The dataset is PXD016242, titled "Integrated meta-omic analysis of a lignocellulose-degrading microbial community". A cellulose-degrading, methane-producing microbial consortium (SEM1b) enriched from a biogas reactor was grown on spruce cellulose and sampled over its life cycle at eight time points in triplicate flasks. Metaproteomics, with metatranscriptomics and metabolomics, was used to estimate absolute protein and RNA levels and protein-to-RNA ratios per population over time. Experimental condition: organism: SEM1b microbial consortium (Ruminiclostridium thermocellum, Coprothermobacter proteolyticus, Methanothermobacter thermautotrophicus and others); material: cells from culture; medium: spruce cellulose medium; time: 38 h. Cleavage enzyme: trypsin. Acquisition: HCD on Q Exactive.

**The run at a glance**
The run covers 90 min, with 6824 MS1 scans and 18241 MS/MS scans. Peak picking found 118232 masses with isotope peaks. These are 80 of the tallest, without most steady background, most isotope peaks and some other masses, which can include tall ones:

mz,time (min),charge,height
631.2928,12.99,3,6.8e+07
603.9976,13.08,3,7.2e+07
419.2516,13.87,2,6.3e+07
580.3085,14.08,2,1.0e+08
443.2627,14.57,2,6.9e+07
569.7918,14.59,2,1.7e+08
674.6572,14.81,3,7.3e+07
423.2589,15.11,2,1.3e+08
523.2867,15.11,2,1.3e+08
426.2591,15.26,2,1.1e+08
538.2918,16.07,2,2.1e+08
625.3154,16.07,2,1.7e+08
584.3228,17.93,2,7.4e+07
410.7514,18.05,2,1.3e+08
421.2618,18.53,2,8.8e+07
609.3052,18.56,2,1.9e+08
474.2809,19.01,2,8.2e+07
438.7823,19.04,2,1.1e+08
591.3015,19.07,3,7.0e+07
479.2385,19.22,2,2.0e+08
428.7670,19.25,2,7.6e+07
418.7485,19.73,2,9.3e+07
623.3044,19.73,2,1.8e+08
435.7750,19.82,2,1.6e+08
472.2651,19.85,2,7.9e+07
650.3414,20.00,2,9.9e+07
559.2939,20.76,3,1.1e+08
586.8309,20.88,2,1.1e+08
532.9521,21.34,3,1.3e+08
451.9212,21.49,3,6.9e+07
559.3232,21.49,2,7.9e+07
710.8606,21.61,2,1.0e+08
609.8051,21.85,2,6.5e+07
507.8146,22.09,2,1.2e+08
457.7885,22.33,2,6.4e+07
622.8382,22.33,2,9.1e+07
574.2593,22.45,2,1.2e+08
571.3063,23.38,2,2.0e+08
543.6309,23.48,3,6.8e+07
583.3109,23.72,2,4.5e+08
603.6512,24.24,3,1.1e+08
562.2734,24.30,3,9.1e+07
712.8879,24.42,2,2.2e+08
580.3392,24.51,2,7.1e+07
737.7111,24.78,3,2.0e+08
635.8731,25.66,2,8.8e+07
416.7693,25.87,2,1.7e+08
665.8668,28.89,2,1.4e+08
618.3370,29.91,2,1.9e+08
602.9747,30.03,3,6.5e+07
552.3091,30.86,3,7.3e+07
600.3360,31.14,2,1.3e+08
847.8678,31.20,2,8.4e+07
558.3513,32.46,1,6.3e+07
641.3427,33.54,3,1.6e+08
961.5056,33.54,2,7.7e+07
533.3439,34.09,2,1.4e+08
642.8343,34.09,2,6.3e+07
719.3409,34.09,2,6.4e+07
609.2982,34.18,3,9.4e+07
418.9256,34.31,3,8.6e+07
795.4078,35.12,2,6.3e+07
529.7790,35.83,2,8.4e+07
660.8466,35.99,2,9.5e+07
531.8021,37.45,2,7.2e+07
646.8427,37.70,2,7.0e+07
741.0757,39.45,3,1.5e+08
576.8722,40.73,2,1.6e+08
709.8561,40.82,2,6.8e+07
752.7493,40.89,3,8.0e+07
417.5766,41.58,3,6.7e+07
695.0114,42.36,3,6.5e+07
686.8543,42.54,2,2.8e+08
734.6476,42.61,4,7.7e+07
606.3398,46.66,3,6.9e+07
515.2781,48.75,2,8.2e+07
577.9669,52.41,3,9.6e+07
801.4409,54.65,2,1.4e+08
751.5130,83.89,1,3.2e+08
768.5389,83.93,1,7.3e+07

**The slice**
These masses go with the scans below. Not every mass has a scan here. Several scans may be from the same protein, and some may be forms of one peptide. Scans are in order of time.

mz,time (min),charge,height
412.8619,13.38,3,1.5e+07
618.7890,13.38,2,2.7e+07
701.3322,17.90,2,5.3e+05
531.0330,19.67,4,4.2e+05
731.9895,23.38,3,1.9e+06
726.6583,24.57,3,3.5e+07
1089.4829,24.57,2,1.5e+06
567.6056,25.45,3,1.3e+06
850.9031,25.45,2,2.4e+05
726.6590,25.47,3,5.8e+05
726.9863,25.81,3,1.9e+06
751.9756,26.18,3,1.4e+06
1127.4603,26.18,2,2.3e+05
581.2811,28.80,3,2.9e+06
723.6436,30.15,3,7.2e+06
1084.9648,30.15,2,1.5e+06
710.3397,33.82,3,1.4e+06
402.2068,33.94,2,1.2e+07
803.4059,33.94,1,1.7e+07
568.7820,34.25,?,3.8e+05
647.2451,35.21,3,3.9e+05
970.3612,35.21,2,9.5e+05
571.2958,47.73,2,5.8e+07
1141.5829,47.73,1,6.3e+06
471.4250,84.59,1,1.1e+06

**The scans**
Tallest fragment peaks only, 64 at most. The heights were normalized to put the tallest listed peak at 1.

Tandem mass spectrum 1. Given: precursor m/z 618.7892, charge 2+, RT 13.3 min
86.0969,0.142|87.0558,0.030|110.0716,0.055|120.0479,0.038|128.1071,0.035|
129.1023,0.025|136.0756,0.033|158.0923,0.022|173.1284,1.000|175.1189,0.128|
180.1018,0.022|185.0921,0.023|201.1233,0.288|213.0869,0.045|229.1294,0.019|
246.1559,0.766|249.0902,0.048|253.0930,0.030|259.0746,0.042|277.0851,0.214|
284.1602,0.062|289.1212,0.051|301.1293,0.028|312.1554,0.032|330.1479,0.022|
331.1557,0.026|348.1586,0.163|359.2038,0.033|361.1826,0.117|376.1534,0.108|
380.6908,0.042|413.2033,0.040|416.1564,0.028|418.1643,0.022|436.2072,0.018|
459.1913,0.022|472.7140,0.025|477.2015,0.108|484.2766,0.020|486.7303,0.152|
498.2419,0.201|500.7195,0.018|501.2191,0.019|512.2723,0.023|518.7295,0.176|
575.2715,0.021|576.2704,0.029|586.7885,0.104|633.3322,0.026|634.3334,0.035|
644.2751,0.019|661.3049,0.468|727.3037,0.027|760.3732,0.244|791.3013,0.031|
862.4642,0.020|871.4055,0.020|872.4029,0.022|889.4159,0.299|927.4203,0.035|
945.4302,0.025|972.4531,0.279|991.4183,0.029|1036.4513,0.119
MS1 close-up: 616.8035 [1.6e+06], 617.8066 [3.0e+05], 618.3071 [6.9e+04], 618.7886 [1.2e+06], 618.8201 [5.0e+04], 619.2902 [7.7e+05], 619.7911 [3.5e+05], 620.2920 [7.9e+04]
Peak annotations: y1 +R = 175.1189; y2 +A = 246.1559; y3 +D = 361.1826; y4 +H = 498.2419; y5 +Y = 661.3049; y5²⁺ = 331.1557; y6 +V = 760.3732; y6²⁺ = 380.6908; y7 +E = 889.4159; y8 +M[Oxidation] = 1036.4513; y8²⁺ = 518.7295; y9²⁺ +I = 575.2715; b2 +SI = 201.1233; b3 +M[Oxidation] = 348.1586; b4 +E = 477.2015; b5 +V = 576.2704; b8 +YHD = 991.4183; y1-NH3 = 158.0923; y2-NH3 = 229.1294; y5-NH3 = 644.2751; y7-H2O = 871.4055; y7-H2O²⁺ = 436.2072; y8-CH4SO = 972.4531; y8-CH4SO²⁺ = 486.7303; b3-CH4SO = 284.1602; b3-H2O = 330.1479; b4-CH4SO = 413.2033; b4-H2O = 459.1913; b5-CH4SO = 512.2723; b8-CH4SO = 927.4203; a2 = 173.1284; precursor-CH4SO²⁺ = 586.7885; int. M[Oxidation]E-CO = 249.0902; int. HD = 253.0930; int. M[Oxidation]E-H2O = 259.0746; int. M[Oxidation]E = 277.0851; int. YH = 301.1293; int. M[Oxidation]EV = 376.1534; int. YHD = 416.1564; L/I immonium = 86.0969; H immonium = 110.0716; Y immonium = 136.0756; y7-H2O 13C = 872.4029
Putative IDs:
1. SIM[Oxidation]EVYHDAR - confident, 99%
Source protein: Pyrophosphate--fructose 6-phosphate 1-phosphotransferase (pfp, A3DCA6, Acetivibrio thermocellus)

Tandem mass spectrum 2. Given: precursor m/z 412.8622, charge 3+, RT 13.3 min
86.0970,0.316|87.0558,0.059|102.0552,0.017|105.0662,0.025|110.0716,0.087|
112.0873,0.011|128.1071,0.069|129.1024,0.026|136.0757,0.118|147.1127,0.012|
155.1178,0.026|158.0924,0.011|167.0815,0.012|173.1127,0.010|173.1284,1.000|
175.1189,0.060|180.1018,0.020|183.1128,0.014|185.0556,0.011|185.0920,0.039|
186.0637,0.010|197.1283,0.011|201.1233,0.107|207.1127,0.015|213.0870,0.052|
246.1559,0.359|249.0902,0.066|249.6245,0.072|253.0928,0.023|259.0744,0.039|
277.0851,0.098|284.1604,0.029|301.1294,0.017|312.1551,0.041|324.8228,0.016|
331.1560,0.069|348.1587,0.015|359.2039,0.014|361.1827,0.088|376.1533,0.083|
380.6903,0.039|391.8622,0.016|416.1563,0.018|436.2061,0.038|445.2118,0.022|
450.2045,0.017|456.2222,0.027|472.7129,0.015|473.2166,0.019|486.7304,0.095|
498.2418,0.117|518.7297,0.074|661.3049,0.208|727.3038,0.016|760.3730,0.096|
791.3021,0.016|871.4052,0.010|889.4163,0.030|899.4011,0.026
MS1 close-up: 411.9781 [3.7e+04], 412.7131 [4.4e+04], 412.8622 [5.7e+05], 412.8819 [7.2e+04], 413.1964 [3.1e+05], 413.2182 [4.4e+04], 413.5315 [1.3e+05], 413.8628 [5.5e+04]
Same neutral mass as scan 1, at another charge and at about the same time. Recurring here: that scan's y3, y4, y5, y5²⁺, y6, y6²⁺, y7 and y8²⁺.
Peak annotations: y1 +R = 175.1189; y2 +A = 246.1559; y3 +D = 361.1827; y4 +H = 498.2418; y4²⁺ = 249.6245; y5 +Y = 661.3049; y5²⁺ = 331.1560; y6 +V = 760.3730; y6²⁺ = 380.6903; y7 +E = 889.4163; y7²⁺ = 445.2118; y8²⁺ +M[Oxidation] = 518.7297; b2 +SI = 201.1233; b3 +M[Oxidation] = 348.1587; y1-NH3 = 158.0924; y7-H2O = 871.4052; y7-H2O²⁺ = 436.2061; y8-CH4SO²⁺ = 486.7304; b2-H2O = 183.1128; b3-CH4SO = 284.1604; a2 = 173.1284; int. M[Oxidation]E-CO = 249.0902; int. HD = 253.0928; int. M[Oxidation]E-H2O = 259.0744; int. M[Oxidation]E = 277.0851; int. YH = 301.1294; int. M[Oxidation]EV = 376.1533; int. YHD = 416.1563; L/I immonium = 86.0970; E immonium = 102.0552; H immonium = 110.0716; R-NH3 immonium = 112.0873; Y immonium = 136.0757
Putative IDs:
1. SIM[Oxidation]EVYHDAR - confident, 99%
Source protein: Pyrophosphate--fructose 6-phosphate 1-phosphotransferase (pfp, A3DCA6, Acetivibrio thermocellus)

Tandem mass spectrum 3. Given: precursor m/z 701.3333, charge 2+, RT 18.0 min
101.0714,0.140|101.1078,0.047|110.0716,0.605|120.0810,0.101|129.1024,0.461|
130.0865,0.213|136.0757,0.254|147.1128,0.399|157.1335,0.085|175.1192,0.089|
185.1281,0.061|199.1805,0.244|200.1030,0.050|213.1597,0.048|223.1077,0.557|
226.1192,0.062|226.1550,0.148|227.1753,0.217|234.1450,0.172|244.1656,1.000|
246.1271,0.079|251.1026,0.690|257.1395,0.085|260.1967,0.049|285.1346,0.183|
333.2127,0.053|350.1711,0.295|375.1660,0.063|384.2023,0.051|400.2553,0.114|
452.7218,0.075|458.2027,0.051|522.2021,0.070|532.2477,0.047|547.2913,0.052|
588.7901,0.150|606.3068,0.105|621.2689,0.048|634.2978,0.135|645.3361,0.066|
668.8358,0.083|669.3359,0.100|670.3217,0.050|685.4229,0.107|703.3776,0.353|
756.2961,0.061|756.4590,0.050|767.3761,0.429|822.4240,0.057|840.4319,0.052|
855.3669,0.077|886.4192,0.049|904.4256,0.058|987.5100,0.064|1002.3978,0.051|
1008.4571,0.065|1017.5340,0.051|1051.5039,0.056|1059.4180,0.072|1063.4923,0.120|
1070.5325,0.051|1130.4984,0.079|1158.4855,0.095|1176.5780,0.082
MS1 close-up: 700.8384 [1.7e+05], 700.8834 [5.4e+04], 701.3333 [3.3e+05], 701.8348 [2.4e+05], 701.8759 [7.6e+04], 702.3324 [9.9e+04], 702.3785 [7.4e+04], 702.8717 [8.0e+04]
Peak annotations: y1 +K = 147.1128; y2 +P = 244.1656; y4 +GV = 400.2553; y5 +M[Oxidation] = 547.2913; b6 = 756.2961; b7 +V = 855.3669; b8 +M[Oxidation] = 1002.3978; b9 +G = 1059.4180; b10 +V = 1158.4855; y1-NH3 = 130.0865; y2-H2O = 226.1550; a2 = 129.1024; a10 = 1130.4984; K immonium = 101.1078; Y immonium = 136.0757
Putative IDs:
1. VGYEC[Trioxidation]RVM[Oxidation]GVPK - leaning, 80%
Source protein: Pyrophosphate--fructose 6-phosphate 1-phosphotransferase (pfp, A3DCA6, Acetivibrio thermocellus), if the peptide is right

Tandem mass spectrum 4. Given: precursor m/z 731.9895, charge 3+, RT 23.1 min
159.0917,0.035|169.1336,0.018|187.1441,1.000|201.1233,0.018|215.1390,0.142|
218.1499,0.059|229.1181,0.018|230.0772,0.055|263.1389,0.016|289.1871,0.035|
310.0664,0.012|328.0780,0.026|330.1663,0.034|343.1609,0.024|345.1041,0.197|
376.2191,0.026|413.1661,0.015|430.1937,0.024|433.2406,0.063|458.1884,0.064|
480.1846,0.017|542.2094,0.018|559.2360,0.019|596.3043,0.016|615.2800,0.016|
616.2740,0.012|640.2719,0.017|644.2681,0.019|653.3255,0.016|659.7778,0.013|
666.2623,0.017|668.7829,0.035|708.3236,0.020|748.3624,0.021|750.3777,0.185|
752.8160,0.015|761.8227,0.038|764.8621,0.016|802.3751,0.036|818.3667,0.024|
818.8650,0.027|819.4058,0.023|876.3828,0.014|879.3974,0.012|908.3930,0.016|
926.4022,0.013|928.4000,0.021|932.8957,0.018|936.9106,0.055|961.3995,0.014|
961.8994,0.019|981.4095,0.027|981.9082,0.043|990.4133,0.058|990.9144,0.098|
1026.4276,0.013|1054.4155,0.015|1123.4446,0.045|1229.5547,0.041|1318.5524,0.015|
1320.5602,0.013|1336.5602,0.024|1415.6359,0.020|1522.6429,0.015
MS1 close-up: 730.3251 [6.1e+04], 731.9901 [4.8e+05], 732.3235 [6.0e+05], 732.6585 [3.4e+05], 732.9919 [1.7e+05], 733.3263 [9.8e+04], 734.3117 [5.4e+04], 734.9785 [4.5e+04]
Peak annotations: y2 +AK = 218.1499; y3 +A = 289.1871; y4 +S = 376.2191; y5 +G = 433.2406; y6 +Y = 596.3043; y7 +G = 653.3255; y9 +C[Carbamidomethyl]P[Oxidation] = 926.4022; y12²⁺ +TDH = 640.2719; y13 +G = 1336.5602; y13²⁺ = 668.7829; y14 +W = 1522.6429; y14²⁺ = 761.8227; y15²⁺ +L = 818.3667; y17²⁺ +ND = 932.8957; y18²⁺ +D = 990.4133; b2 +TI = 215.1390; b3 +D = 330.1663; b5 +ND = 559.2360; y2-NH3 = 201.1233; y8-H2O = 748.3624; y9-H2O = 908.3930; y13-H2O = 1318.5524; y13-H2O²⁺ = 659.7778; y14-H2O²⁺ = 752.8160; y18-H2O²⁺ = 981.4095; y18-NH3²⁺ = 981.9082; b5-NH3 = 542.2094; a2 = 187.1441; int. ID = 229.1181; int. DN = 230.0772; int. IDN = 343.1609; int. DND = 345.1041; int. IDND = 458.1884; W immonium = 159.0917; y15²⁺ 13C = 818.8650; y18²⁺ 13C = 990.9144
Putative IDs:
1. TIDNDLWGTDHC[Carbamidomethyl]P[Oxidation]GYGSAAK - leaning, 75%
Source protein: Pyrophosphate--fructose 6-phosphate 1-phosphotransferase (pfp, A3DCA6, Acetivibrio thermocellus), if the peptide is right

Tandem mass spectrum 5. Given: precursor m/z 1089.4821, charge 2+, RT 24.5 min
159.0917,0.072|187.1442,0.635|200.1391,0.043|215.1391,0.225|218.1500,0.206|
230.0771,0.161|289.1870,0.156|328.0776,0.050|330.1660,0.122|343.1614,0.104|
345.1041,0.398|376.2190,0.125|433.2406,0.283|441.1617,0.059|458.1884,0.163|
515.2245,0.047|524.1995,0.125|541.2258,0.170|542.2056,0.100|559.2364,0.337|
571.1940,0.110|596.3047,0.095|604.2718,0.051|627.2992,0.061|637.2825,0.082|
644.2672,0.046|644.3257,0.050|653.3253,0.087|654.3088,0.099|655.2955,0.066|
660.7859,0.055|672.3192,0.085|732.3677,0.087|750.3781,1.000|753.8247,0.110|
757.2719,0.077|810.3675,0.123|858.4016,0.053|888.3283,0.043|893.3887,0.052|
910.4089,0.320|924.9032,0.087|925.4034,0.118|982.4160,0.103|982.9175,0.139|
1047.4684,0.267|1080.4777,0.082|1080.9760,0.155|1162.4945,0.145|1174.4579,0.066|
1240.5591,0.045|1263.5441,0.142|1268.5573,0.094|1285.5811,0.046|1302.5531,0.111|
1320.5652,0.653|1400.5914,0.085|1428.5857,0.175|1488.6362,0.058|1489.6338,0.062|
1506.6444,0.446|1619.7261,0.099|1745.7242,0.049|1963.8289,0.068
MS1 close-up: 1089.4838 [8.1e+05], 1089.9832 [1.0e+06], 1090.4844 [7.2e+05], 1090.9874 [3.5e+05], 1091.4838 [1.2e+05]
Peak annotations: y2 +AK = 218.1500; y3 +A = 289.1870; y4 +S = 376.2190; y5 +G = 433.2406; y6 +Y = 596.3047; y7 +G = 653.3253; y8 +P = 750.3781; y9 +C[Carbamidomethyl] = 910.4089; y10 +H = 1047.4684; y11 +D = 1162.4945; y12 +T = 1263.5441; y13 +G = 1320.5652; y13²⁺ = 660.7859; y14 +W = 1506.6444; y14²⁺ = 753.8247; y15 +L = 1619.7261; y15²⁺ = 810.3675; y17²⁺ +ND = 924.9032; y18 +D = 1963.8289; y18²⁺ = 982.4160; b2 +TI = 215.1391; b3 +D = 330.1660; b5 +ND = 559.2364; b6 +L = 672.3192; b7 +W = 858.4016; b11 = 1268.5573; b12 +C[Carbamidomethyl] = 1428.5857; b15 +PGY = 1745.7242; y2-H2O = 200.1391; y8-H2O = 732.3677; y9-NH3 = 893.3887; y13-H2O = 1302.5531; y14-H2O = 1488.6362; b5-H2O = 541.2258; b5-NH3 = 542.2056; b6-H2O = 654.3088; b6-NH3 = 655.2955; a2 = 187.1442; a6 = 644.3257; a11 = 1240.5591; a12 = 1400.5914; precursor-H2O²⁺ = 1080.4777; precursor-NH3²⁺ = 1080.9760; int. DN = 230.0771; int. IDN = 343.1614; int. DND = 345.1041; int. IDND = 458.1884; W immonium = 159.0917; y17²⁺ 13C = 925.4034; y18²⁺ 13C = 982.9175; y14-H2O 13C = 1489.6338
Putative IDs:
1. TIDNDLWGTDHC[Carbamidomethyl]PGYGSAAK - confident, 99%
Source protein: Pyrophosphate--fructose 6-phosphate 1-phosphotransferase (pfp, A3DCA6, Acetivibrio thermocellus)

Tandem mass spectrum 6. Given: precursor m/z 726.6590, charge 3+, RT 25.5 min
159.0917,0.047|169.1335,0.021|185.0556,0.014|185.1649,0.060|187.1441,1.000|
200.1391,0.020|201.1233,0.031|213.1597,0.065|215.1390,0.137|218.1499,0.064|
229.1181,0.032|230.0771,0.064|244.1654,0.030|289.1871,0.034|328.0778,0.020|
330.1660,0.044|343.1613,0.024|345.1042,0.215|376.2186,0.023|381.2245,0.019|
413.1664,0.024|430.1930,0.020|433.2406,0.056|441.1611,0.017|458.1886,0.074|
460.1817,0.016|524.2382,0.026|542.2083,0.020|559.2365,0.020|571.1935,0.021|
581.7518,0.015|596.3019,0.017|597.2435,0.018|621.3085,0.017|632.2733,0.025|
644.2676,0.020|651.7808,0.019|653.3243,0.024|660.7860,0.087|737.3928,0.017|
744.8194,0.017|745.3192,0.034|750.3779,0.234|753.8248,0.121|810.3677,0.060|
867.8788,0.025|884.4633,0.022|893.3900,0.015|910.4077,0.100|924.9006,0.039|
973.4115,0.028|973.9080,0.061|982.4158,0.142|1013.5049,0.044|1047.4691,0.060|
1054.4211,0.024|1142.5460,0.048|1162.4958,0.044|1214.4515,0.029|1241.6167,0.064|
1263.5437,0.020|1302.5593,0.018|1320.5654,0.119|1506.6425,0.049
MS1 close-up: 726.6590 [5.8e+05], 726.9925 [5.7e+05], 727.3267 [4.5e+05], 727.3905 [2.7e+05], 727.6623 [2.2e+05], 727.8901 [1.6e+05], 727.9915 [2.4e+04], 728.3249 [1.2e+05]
Same neutral mass as scan 5, in a different charge state. Shared peaks include scan 5's y12, y13, y13²⁺, y14, y14²⁺, y15²⁺, y17²⁺ and y18²⁺.
Peak annotations: y2 +AK = 218.1499; y3 +A = 289.1871; y4 +S = 376.2186; y5 +G = 433.2406; y6 +Y = 596.3019; y7 +G = 653.3243; y8 +P = 750.3779; y9 +C[Carbamidomethyl] = 910.4077; y10 +H = 1047.4691; y10²⁺ = 524.2382; y11 +D = 1162.4958; y11²⁺ = 581.7518; y12 +T = 1263.5437; y12²⁺ = 632.2733; y13 +G = 1320.5654; y13²⁺ = 660.7860; y14 +W = 1506.6425; y14²⁺ = 753.8248; y15²⁺ +L = 810.3677; y16²⁺ +D = 867.8788; y17²⁺ +N = 924.9006; y18²⁺ +D = 982.4158; b2 +TI = 215.1390; b3 +D = 330.1660; b5 +ND = 559.2365; y2-H2O = 200.1391; y2-NH3 = 201.1233; y9-NH3 = 893.3900; y13-H2O = 1302.5593; y13-H2O²⁺ = 651.7808; y14-H2O²⁺ = 744.8194; y14-NH3²⁺ = 745.3192; y18-H2O²⁺ = 973.4115; y18-NH3²⁺ = 973.9080; b5-NH3 = 542.2083; a2 = 187.1441; int. ID = 229.1181; int. DN = 230.0771; int. IDN = 343.1613; int. DND = 345.1042; int. IDND = 458.1886; int. WGTD = 460.1817; W immonium = 159.0917
Putative IDs:
1. TIDNDLWGTDHC[Carbamidomethyl]PGYGSAAK - confident, 99%
Source protein: Pyrophosphate--fructose 6-phosphate 1-phosphotransferase (pfp, A3DCA6, Acetivibrio thermocellus)

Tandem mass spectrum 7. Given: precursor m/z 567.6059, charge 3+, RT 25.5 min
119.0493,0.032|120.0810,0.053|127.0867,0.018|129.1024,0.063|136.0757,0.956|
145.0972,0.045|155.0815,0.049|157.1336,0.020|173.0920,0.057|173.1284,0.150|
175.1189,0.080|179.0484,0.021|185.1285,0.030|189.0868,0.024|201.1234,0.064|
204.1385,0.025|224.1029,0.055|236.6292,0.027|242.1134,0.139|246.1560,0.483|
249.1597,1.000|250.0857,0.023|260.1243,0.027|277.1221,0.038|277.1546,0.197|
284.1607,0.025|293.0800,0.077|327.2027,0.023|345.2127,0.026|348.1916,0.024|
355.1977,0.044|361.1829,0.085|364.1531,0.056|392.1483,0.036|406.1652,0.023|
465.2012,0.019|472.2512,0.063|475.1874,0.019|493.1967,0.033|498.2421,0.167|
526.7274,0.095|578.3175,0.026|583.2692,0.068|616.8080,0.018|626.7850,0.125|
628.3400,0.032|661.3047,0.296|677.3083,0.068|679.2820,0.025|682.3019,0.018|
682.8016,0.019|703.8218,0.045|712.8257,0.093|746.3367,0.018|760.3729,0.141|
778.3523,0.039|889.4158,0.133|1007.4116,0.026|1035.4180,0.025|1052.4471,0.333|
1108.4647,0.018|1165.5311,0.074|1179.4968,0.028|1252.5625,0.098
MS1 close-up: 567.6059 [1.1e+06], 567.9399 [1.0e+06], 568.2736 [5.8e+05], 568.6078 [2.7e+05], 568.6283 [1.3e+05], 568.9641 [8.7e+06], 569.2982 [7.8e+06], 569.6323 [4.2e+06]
Relative to scan 2, this peptide measures about 464.23 Da heavier. Shared peaks include scan 2's y1, y2, y3, y4, y5, y6 and y7.
Peak annotations: y1 +R = 175.1189; y2 +A = 246.1560; y3 +D = 361.1829; y4 +H = 498.2421; y5 +Y = 661.3047; y6 +V = 760.3729; y7 +E = 889.4158; y8 +M[Dioxidation] = 1052.4471; y8²⁺ = 526.7274; y9 +I = 1165.5311; y9²⁺ = 583.2692; y10 +S = 1252.5625; y10²⁺ = 626.7850; y11²⁺ +T = 677.3083; y12²⁺ +A = 712.8257; b2 +YI = 277.1546; b3 +A = 348.1916; y8-NH3 = 1035.4180; y12-H2O²⁺ = 703.8218; a2 = 249.1597; int. AT-CO = 145.0972; int. AT-H2O = 155.0815; int. IA-CO = 157.1336; int. AT = 173.0920; int. SI-CO = 173.1284; int. IA = 185.1285; int. TS = 189.0868; int. SI = 201.1234; int. ATS-H2O = 242.1134; int. ATS = 260.1243; int. IM[Dioxidation] = 277.1221; int. M[Dioxidation]E = 293.0800; int. SIM[Dioxidation] = 364.1531; int. M[Dioxidation]EV = 392.1483; int. IM[Dioxidation]E = 406.1652; int. TSIM[Dioxidation] = 465.2012; int. SIM[Dioxidation]E = 493.1967; Y immonium = 136.0757
Putative IDs:
1. YIATSIM[Dioxidation]EVYHDAR - fairly confident, 90%
Source protein: Pyrophosphate--fructose 6-phosphate 1-phosphotransferase (pfp, A3DCA6, Acetivibrio thermocellus)

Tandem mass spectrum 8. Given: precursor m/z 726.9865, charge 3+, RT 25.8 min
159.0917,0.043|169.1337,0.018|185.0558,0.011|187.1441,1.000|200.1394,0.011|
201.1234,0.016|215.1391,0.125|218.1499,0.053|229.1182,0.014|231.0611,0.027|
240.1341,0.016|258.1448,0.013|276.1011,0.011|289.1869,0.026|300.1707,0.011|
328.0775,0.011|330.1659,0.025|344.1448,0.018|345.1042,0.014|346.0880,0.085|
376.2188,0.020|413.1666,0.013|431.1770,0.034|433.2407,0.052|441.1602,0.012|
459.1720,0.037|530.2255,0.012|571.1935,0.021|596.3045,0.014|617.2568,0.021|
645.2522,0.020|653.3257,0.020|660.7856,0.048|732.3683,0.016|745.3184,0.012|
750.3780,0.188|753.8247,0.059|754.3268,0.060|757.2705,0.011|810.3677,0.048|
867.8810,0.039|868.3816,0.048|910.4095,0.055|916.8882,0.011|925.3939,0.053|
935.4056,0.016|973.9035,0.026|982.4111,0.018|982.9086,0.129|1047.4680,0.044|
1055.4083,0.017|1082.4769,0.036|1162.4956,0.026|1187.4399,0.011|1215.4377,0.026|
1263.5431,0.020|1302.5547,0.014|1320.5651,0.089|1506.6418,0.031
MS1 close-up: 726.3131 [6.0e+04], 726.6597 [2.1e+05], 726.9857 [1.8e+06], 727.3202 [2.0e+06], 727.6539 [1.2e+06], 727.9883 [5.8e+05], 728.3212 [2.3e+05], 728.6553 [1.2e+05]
Relative to scan 6, this peptide measures about 0.98 Da heavier. Recurring here: that scan's y11, y12, y13, y13²⁺, y14, y14²⁺, y15²⁺ and y16²⁺. Moved by the same mass, divided by the ion's charge: that scan's y17²⁺ to 925.3939, y18²⁺ to 982.9086.
Peak annotations: y2 +AK = 218.1499; y3 +A = 289.1869; y4 +S = 376.2188; y5 +G = 433.2407; y6 +Y = 596.3045; y7 +G = 653.3257; y8 +P = 750.3780; y9 +C[Carbamidomethyl] = 910.4095; y10 +H = 1047.4680; y11 +D = 1162.4956; y12 +T = 1263.5431; y13 +G = 1320.5651; y13²⁺ = 660.7856; y14 +W = 1506.6418; y14²⁺ = 753.8247; y15²⁺ +L = 810.3677; y16²⁺ +D = 867.8810; y17²⁺ +N[Deamidated] = 925.3939; y18²⁺ +D = 982.9086; b2 +TI = 215.1391; b3 +D = 330.1659; y2-H2O = 200.1394; y2-NH3 = 201.1234; y8-H2O = 732.3683; y13-H2O = 1302.5547; y14-NH3²⁺ = 745.3184; y17-NH3²⁺ = 916.8882; y18-H2O²⁺ = 973.9035; a2 = 187.1441; int. ID = 229.1182; int. DN[Deamidated] = 231.0611; int. LW = 300.1707; int. IDN[Deamidated] = 344.1448; int. DN[Deamidated]D = 346.0880; int. IDN[Deamidated]D = 459.1720; int. N[Deamidated]DLW = 530.2255; W immonium = 159.0917; y14²⁺ 13C = 754.3268; y16²⁺ 13C = 868.3816
Putative IDs:
1. TIDN[Deamidated]DLWGTDHC[Carbamidomethyl]PGYGSAAK - confident, 98%
Source protein: Pyrophosphate--fructose 6-phosphate 1-phosphotransferase (pfp, A3DCA6, Acetivibrio thermocellus)

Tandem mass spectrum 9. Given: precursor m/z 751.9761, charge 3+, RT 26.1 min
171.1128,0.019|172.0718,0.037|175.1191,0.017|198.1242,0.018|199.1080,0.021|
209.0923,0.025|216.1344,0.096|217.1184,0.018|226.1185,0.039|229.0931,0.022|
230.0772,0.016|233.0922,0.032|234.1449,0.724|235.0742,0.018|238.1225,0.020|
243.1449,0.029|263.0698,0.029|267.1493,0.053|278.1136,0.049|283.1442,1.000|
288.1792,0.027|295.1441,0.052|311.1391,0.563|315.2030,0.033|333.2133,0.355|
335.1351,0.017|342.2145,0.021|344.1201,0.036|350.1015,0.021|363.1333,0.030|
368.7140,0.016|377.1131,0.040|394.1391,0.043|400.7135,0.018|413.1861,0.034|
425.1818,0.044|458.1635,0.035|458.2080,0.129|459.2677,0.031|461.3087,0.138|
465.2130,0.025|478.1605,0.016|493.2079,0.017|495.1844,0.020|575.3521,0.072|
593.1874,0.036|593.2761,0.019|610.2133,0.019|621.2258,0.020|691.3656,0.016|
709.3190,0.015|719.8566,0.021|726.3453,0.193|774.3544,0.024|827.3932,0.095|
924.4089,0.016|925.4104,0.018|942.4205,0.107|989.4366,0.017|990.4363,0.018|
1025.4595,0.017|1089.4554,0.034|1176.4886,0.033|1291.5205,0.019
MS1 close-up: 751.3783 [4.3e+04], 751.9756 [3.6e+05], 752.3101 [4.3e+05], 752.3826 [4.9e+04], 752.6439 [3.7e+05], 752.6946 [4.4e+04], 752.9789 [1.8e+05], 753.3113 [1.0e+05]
Peak annotations: y2 +SK = 234.1449; y3 +V = 333.2133; y4 +K = 461.3087; y5 +N = 575.3521; y5²⁺ = 288.1792; y6 +C[Trioxidation] = 726.3453; y7 +T = 827.3932; y8 +D = 942.4205; y9 +M[Oxidation] = 1089.4554; y10 +S = 1176.4886; y11 +D = 1291.5205; b2 +YF = 311.1391; b3 +F = 458.2080; y2-H2O = 216.1344; y2-NH3 = 217.1184; y3-H2O = 315.2030; y6-NH3 = 709.3190; y8-H2O = 924.4089; y9-CH4SO = 1025.4595; a2 = 283.1442; int. NG = 172.0718; int. NGG = 229.0931; int. ND = 230.0772; int. SM[Oxidation] = 235.0742; int. NK = 243.1449; int. M[Oxidation]D = 263.0698; int. FF-CO = 267.1493; int. YN = 278.1136; int. FF = 295.1441; int. YNG = 335.1351; int. NKV = 342.2145; int. GGND = 344.1201; int. DSM[Oxidation] = 350.1015; int. C[Trioxidation]NK = 394.1391; int. FYN = 425.1818; int. C[Trioxidation]NKV = 493.2079; int. TC[Trioxidation]NK = 495.1844; y8-H2O 13C = 925.4104
Putative IDs:
1. YFFYNGGNDSM[Oxidation]DTC[Trioxidation]NKVSK - fairly confident, 90%
Source protein: Pyrophosphate--fructose 6-phosphate 1-phosphotransferase (pfp, A3DCA6, Acetivibrio thermocellus)

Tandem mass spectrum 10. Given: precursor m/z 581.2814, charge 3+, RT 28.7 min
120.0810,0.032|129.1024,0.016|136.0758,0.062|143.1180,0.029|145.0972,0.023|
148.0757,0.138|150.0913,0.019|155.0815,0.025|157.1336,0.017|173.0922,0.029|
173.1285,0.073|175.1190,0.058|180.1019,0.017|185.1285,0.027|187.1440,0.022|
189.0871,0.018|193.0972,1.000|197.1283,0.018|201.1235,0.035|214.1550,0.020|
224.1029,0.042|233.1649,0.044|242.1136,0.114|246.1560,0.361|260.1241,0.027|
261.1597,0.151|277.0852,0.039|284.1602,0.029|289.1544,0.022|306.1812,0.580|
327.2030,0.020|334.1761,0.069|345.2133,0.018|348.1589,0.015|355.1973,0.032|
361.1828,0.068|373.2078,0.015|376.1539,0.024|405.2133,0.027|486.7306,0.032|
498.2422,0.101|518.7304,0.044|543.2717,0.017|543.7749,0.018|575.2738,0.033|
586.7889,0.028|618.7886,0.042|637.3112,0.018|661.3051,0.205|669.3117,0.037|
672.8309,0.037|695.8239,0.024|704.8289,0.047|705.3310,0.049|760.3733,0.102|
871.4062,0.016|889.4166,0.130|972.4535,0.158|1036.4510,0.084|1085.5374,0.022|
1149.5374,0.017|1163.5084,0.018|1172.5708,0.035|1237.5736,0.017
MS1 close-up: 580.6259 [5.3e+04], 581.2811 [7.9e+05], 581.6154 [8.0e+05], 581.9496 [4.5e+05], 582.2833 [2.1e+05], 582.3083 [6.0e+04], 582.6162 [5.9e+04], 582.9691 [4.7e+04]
Relative to scan 2, the neutral mass is about 505.26 Da heavier. Recurring here: that scan's y1, y2, y3, y4, y5, y6, y7 and y8²⁺.
Peak annotations: y1 +R = 175.1190; y2 +A = 246.1560; y3 +D = 361.1828; y4 +H = 498.2422; y5 +Y = 661.3051; y6 +V = 760.3733; y7 +E = 889.4166; y8 +M[Oxidation] = 1036.4510; y8²⁺ = 518.7304; y9 +I = 1149.5374; y9²⁺ = 575.2738; y10²⁺ +S = 618.7886; y11²⁺ +T = 669.3117; y12²⁺ +A = 704.8289; b2 +[Carbamidomethyl]-YI = 334.1761; b3 +A = 405.2133; y7-H2O = 871.4062; y8-CH4SO = 972.4535; y8-CH4SO²⁺ = 486.7306; y9-CH4SO = 1085.5374; y9-CH4SO²⁺ = 543.2717; y10-CH4SO = 1172.5708; y10-CH4SO²⁺ = 586.7889; y11-CH4SO²⁺ = 637.3112; y12-CH4SO²⁺ = 672.8309; y12-H2O²⁺ = 695.8239; a1 = 193.0972; a2 = 306.1812; int. AT-CO = 145.0972; int. AT-H2O = 155.0815; int. IA-CO = 157.1336; int. AT = 173.0922; int. SI-CO = 173.1285; int. IA = 185.1285; int. TS = 189.0871; int. SI = 201.1235; int. ATS-H2O = 242.1136; int. ATS = 260.1241; int. M[Oxidation]E = 277.0852; int. SIM[Oxidation] = 348.1589; int. IATS = 373.2078; int. M[Oxidation]EV = 376.1539; Y immonium = 136.0758; y9-CH4SO²⁺ 13C = 543.7749; y12²⁺ 13C = 705.3310
Putative IDs:
1. [Carbamidomethyl]-YIATSIM[Oxidation]EVYHDAR - leaning, 70%
Source protein: Pyrophosphate--fructose 6-phosphate 1-phosphotransferase (pfp, A3DCA6, Acetivibrio thermocellus), if the peptide is right

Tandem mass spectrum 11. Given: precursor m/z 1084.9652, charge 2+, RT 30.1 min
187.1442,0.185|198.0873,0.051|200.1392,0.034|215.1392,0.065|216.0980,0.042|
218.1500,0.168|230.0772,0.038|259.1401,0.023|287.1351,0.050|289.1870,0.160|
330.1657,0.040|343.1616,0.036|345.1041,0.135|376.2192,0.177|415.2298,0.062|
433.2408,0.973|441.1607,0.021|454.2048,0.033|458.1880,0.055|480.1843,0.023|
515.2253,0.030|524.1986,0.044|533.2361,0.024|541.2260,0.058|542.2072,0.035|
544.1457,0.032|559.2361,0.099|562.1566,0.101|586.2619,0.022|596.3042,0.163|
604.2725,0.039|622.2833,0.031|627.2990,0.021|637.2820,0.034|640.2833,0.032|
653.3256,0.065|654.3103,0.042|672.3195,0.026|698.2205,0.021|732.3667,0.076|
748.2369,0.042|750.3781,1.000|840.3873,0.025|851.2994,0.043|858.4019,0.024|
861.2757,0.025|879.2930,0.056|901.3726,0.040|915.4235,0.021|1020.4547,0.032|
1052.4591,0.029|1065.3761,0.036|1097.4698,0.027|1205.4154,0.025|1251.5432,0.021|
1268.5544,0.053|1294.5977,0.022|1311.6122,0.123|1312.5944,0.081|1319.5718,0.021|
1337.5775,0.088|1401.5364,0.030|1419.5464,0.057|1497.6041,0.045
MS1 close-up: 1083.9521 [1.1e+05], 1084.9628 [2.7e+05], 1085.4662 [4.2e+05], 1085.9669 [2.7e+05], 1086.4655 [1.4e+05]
Compared with scan 5, this peptide measures about 9.03 Da lighter. The peaks in common include scan 5's b11, y2, y3, y4, y5, y6, y7 and y8. Shifted by that mass: that scan's b12 to 1419.5464, y9 to 901.3726, y14 to 1497.6041.
Peak annotations: y2 +AK = 218.1500; y3 +A = 289.1870; y4 +S = 376.2192; y5 +G = 433.2408; y6 +Y = 596.3042; y7 +G = 653.3256; y8 +P = 750.3781; y9 +C[Trioxidation] = 901.3726; y14 = 1497.6041; b2 +TI = 215.1392; b3 +D = 330.1657; b5 +ND = 559.2361; b6 +L = 672.3195; b7 +W = 858.4019; b8 +G = 915.4235; b11 +TDH = 1268.5544; b12 +C[Trioxidation] = 1419.5464; y2-H2O = 200.1392; y5-H2O = 415.2298; y8-H2O = 732.3667; b5-H2O = 541.2260; b5-NH3 = 542.2072; b6-H2O = 654.3103; b7-H2O = 840.3873; b12-H2O = 1401.5364; a2 = 187.1442; int. GSA-H2O = 198.0873; int. GSA = 216.0980; int. DN = 230.0772; int. GSAA = 287.1351; int. IDN = 343.1616; int. DND = 345.1041; int. IDND = 458.1880; int. PGYGSA = 533.2361
Putative IDs:
1. TIDNDLWGTDHC[Trioxidation]PGYGSAAK - fairly confident, 90%
Source protein: Pyrophosphate--fructose 6-phosphate 1-phosphotransferase (pfp, A3DCA6, Acetivibrio thermocellus)

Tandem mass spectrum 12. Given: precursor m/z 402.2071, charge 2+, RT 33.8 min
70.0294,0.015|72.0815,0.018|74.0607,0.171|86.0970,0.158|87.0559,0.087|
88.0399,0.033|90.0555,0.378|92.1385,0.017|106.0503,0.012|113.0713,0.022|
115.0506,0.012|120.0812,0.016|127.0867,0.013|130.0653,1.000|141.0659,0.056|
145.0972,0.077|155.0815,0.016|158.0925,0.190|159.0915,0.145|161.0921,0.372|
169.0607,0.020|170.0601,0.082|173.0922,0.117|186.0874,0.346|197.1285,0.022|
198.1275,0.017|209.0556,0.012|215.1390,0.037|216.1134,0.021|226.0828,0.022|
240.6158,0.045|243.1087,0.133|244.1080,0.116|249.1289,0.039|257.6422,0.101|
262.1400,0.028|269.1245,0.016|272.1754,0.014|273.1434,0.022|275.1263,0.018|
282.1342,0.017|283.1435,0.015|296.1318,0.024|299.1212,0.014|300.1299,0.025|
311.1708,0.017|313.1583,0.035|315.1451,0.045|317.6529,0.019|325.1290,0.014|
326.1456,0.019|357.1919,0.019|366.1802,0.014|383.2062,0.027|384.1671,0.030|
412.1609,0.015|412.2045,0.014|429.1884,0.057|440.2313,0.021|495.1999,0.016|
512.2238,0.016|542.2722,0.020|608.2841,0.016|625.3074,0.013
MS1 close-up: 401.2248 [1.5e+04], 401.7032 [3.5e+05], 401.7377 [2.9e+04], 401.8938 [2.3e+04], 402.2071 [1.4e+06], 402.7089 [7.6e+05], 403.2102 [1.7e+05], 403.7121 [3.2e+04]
Peak annotations: y1 +A = 90.0555; y2 +A = 161.0921; y3 +T = 262.1400; b2 +NA = 186.0874; b3 +G = 243.1087; b4 +W = 429.1884; b5 +L = 542.2722; b2-NH3 = 169.0607; b3-NH3 = 226.0828; b4-NH3 = 412.1609; b6-H2O = 625.3074; a1 = 87.0559; a2 = 158.0925; int. TA-CO = 145.0972; int. TA-H2O = 155.0815; int. TA = 173.0922; int. LT-H2O = 197.1285; int. LT = 215.1390; int. GW-CO = 216.1134; int. GW = 244.1080; int. AGW = 315.1451; int. GWL = 357.1919; T immonium = 74.0607; L/I immonium = 86.0970; W immonium = 159.0915
Putative IDs:
1. NAGWLTAA - confident, 99%
Source protein: Pyrophosphate--fructose 6-phosphate 1-phosphotransferase (pfp, A3DCA6, Acetivibrio thermocellus)

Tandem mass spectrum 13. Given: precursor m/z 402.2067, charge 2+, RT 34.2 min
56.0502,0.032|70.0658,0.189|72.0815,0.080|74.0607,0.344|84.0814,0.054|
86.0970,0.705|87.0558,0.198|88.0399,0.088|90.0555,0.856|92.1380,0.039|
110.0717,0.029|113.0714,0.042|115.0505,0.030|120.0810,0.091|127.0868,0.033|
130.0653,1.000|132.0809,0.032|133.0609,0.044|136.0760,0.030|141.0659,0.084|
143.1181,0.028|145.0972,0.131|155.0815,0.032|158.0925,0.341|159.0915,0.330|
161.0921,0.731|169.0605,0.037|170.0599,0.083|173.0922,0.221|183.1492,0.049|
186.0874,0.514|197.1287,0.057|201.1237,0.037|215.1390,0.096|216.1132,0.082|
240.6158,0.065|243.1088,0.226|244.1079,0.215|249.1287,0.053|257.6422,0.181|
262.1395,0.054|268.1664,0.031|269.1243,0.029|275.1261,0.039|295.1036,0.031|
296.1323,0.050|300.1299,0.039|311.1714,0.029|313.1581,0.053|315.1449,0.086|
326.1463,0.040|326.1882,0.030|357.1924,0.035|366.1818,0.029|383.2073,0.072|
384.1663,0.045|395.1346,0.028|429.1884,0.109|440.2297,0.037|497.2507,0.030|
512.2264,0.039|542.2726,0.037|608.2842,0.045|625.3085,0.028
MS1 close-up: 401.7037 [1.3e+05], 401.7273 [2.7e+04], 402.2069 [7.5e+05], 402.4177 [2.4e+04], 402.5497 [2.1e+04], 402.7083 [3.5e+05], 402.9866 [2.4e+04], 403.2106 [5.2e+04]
Same precursor as scan 12 and at about the same time. The peaks in common include that scan's b2, b3, b4, b5, y1, y2 and y3.
Peak annotations: y1 +A = 90.0555; y2 +A = 161.0921; y3 +T = 262.1395; b2 +NA = 186.0874; b3 +G = 243.1088; b4 +W = 429.1884; b5 +L = 542.2726; b2-NH3 = 169.0605; b6-H2O = 625.3085; a1 = 87.0558; a2 = 158.0925; int. TA-CO = 145.0972; int. TA-H2O = 155.0815; int. TA = 173.0922; int. LT-H2O = 197.1287; int. LT = 215.1390; int. GW-CO = 216.1132; int. GW = 244.1079; int. AGW = 315.1449; int. GWL = 357.1924; T immonium = 74.0607; L/I immonium = 86.0970; W immonium = 159.0915
Putative IDs:
1. NAGWLTAA - confident, 99%
Source protein: Pyrophosphate--fructose 6-phosphate 1-phosphotransferase (pfp, A3DCA6, Acetivibrio thermocellus)

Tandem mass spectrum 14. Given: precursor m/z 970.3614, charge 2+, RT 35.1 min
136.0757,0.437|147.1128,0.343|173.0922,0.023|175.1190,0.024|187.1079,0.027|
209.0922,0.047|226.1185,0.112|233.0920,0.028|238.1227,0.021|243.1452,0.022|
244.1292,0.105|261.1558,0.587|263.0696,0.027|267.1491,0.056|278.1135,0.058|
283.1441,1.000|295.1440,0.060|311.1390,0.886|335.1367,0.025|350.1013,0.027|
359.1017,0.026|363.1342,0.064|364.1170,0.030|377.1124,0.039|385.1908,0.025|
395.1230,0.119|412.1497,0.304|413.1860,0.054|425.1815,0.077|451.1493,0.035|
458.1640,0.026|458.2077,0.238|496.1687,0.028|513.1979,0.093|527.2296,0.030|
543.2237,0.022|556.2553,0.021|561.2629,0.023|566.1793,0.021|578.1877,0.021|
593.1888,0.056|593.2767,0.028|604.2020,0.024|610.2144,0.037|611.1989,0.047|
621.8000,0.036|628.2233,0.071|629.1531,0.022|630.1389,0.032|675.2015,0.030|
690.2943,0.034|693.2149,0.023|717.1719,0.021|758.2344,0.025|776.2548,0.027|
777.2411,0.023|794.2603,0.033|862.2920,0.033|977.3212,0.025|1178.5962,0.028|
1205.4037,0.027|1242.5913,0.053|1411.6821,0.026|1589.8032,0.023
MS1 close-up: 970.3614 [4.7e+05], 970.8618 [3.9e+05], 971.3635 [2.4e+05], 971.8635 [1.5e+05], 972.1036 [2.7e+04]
Compared with scan 9, this peptide measures about 314.20 Da lighter. Recurring here: scan 9's b2 and b3. Moved by the same mass: that scan's y4 to 147.1128 (y1 here), y5 to 261.1558 (y2 here), y6 to 412.1497 (y3 here), y7 to 513.1979 (y4 here), y8 to 628.2233 (y5 here).
Peak annotations: y1 +K = 147.1128; y2 +N = 261.1558; y3 +C[Trioxidation] = 412.1497; y4 +T = 513.1979; y5 +D = 628.2233; y7 +SM[Oxidation] = 862.2920; y8 +D = 977.3212; y11 +GGN = 1205.4037; b2 +YF = 311.1390; b3 +F = 458.2077; y2-H2O = 243.1452; y2-NH3 = 244.1292; y3-NH3 = 395.1230; y4-NH3 = 496.1687; y5-H2O = 610.2144; y5-NH3 = 611.1989; y6-NH3 = 758.2344; y10-NH3²⁺ = 566.1793; a2 = 283.1441; int. M[Oxidation]D = 263.0696; int. FF-CO = 267.1491; int. YN = 278.1135; int. FF = 295.1440; int. YNG = 335.1367; int. DSM[Oxidation] = 350.1013; int. M[Oxidation]DT = 364.1170; int. FYN = 425.1815; int. SM[Oxidation]DT = 451.1493; Y immonium = 136.0757
Putative IDs:
1. YFFYNGGNDSM[Oxidation]DTC[Trioxidation]NK - fairly confident, 90%
Source protein: Pyrophosphate--fructose 6-phosphate 1-phosphotransferase (pfp, A3DCA6, Acetivibrio thermocellus)

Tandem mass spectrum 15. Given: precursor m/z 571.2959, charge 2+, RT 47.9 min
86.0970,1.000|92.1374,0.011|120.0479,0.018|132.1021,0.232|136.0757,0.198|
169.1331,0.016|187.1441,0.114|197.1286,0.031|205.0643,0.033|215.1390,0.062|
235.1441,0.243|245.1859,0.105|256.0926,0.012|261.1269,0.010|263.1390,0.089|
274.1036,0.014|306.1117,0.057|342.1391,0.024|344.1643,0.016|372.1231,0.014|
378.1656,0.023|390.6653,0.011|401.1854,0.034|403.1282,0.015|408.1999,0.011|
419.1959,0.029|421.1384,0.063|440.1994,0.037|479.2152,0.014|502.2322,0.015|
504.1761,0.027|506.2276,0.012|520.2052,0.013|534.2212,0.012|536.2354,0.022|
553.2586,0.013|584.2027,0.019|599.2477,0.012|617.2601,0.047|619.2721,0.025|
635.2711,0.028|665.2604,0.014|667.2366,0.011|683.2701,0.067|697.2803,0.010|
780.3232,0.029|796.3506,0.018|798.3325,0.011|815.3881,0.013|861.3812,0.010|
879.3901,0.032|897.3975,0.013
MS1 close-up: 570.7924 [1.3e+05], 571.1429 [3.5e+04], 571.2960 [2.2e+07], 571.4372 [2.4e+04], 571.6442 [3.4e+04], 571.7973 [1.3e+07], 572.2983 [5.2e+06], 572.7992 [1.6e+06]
Peak annotations: y1 +L = 132.1021; y2 +I = 245.1859; b2 +VY = 263.1390; b3 +D = 378.1656; b4 +T = 479.2152; b5 +G = 536.2354; b6 +M[Oxidation] = 683.2701; b7 +I = 796.3506; b8 +T = 897.3975; b6-CH4SO = 619.2721; b6-H2O = 665.2604; b8-H2O = 879.3901; a2 = 235.1441; int. IT-CO = 187.1441; int. IT-H2O = 197.1286; int. GM[Oxidation] = 205.0643; int. IT = 215.1390; int. DTG-H2O = 256.0926; int. M[Oxidation]I = 261.1269; int. DTG = 274.1036; int. TGM[Oxidation] = 306.1117; int. TGM[Oxidation]I = 419.1959; int. DTGM[Oxidation] = 421.1384; L/I immonium = 86.0970; Y immonium = 136.0757
Putative IDs:
1. VYDTGM[Oxidation]ITIL - confident, 99%
Source protein: Pyrophosphate--fructose 6-phosphate 1-phosphotransferase (pfp, A3DCA6, Acetivibrio thermocellus)

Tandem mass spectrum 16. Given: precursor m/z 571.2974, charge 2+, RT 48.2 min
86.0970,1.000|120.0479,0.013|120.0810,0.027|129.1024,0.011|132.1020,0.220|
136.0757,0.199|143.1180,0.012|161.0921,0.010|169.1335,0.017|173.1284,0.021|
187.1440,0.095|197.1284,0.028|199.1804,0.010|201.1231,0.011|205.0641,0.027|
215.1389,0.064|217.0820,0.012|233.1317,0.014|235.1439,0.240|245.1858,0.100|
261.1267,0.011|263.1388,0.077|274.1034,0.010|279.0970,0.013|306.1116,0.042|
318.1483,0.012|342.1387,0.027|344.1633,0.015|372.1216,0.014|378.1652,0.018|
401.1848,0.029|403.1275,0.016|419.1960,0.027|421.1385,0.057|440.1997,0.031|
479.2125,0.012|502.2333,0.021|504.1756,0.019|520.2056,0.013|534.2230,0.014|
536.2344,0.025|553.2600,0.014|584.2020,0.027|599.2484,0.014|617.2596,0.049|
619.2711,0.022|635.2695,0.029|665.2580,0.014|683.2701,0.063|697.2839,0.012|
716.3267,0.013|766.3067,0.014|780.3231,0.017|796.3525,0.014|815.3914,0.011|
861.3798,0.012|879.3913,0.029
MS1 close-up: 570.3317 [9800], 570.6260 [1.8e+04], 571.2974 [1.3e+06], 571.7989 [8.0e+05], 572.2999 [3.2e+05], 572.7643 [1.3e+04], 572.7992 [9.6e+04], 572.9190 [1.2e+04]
The same precursor as scan 15 and at about the same time. The peaks in common include that scan's b2, b3, b4, b5, b6, b7, y1 and y2.
Peak annotations: y1 +L = 132.1020; y2 +I = 245.1858; b2 +VY = 263.1388; b3 +D = 378.1652; b4 +T = 479.2125; b5 +G = 536.2344; b6 +M[Oxidation] = 683.2701; b7 +I = 796.3525; b6-CH4SO = 619.2711; b6-H2O = 665.2580; b8-H2O = 879.3913; a2 = 235.1439; int. IT-CO = 187.1440; int. IT-H2O = 197.1284; int. GM[Oxidation] = 205.0641; int. IT = 215.1389; int. DT = 217.0820; int. M[Oxidation]I-CO = 233.1317; int. M[Oxidation]I = 261.1267; int. DTG = 274.1034; int. YD = 279.0970; int. TGM[Oxidation] = 306.1116; int. GM[Oxidation]I = 318.1483; int. TGM[Oxidation]I = 419.1960; int. DTGM[Oxidation] = 421.1385; L/I immonium = 86.0970; Y immonium = 136.0757
Putative IDs:
1. VYDTGM[Oxidation]ITIL - confident, 99%
Source protein: Pyrophosphate--fructose 6-phosphate 1-phosphotransferase (pfp, A3DCA6, Acetivibrio thermocellus)

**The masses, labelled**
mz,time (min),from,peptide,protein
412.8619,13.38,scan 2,SIM[Oxidation]EVYHDAR,pfp
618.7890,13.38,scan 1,SIM[Oxidation]EVYHDAR,pfp
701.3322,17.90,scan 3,VGYEC[Trioxidation]RVM[Oxidation]GVPK (uncertain),"pfp, if the peptide is right"
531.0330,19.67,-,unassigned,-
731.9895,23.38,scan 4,TIDNDLWGTDHC[Carbamidomethyl]P[Oxidation]GYGSAAK (uncertain),"pfp, if the peptide is right"
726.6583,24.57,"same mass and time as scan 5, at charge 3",TIDNDLWGTDHC[Carbamidomethyl]PGYGSAAK,pfp
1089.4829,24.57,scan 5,TIDNDLWGTDHC[Carbamidomethyl]PGYGSAAK,pfp
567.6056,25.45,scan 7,YIATSIM[Dioxidation]EVYHDAR,pfp
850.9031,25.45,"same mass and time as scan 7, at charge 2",YIATSIM[Dioxidation]EVYHDAR,pfp
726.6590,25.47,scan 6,TIDNDLWGTDHC[Carbamidomethyl]PGYGSAAK,pfp
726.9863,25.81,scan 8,TIDN[Deamidated]DLWGTDHC[Carbamidomethyl]PGYGSAAK,pfp
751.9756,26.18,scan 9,YFFYNGGNDSM[Oxidation]DTC[Trioxidation]NKVSK,pfp
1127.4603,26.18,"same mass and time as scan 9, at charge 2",YFFYNGGNDSM[Oxidation]DTC[Trioxidation]NKVSK,pfp
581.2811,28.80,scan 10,[Carbamidomethyl]-YIATSIM[Oxidation]EVYHDAR (uncertain),"pfp, if the peptide is right"
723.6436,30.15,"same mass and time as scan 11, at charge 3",TIDNDLWGTDHC[Trioxidation]PGYGSAAK,pfp
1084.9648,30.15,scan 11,TIDNDLWGTDHC[Trioxidation]PGYGSAAK,pfp
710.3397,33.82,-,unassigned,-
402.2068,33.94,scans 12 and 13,NAGWLTAA,pfp
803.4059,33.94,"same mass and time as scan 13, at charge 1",NAGWLTAA,pfp
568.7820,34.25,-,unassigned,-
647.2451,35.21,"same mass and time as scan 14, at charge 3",YFFYNGGNDSM[Oxidation]DTC[Trioxidation]NK,pfp
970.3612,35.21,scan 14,YFFYNGGNDSM[Oxidation]DTC[Trioxidation]NK,pfp
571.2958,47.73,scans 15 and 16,VYDTGM[Oxidation]ITIL,pfp
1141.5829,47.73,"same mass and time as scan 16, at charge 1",VYDTGM[Oxidation]ITIL,pfp
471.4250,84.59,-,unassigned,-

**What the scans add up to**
- Scans 1, 2, 5, 6, 7, 8, 9, 11, 12, 13, 14, 15 and 16: 7 peptides of Pyrophosphate--fructose 6-phosphate 1-phosphotransferase (pfp, A3DCA6, Acetivibrio thermocellus). These scans cover residues 108-126, 143-186 and 192-199 of its 415 residues. Scans 3, 4 and 10 may belong here too.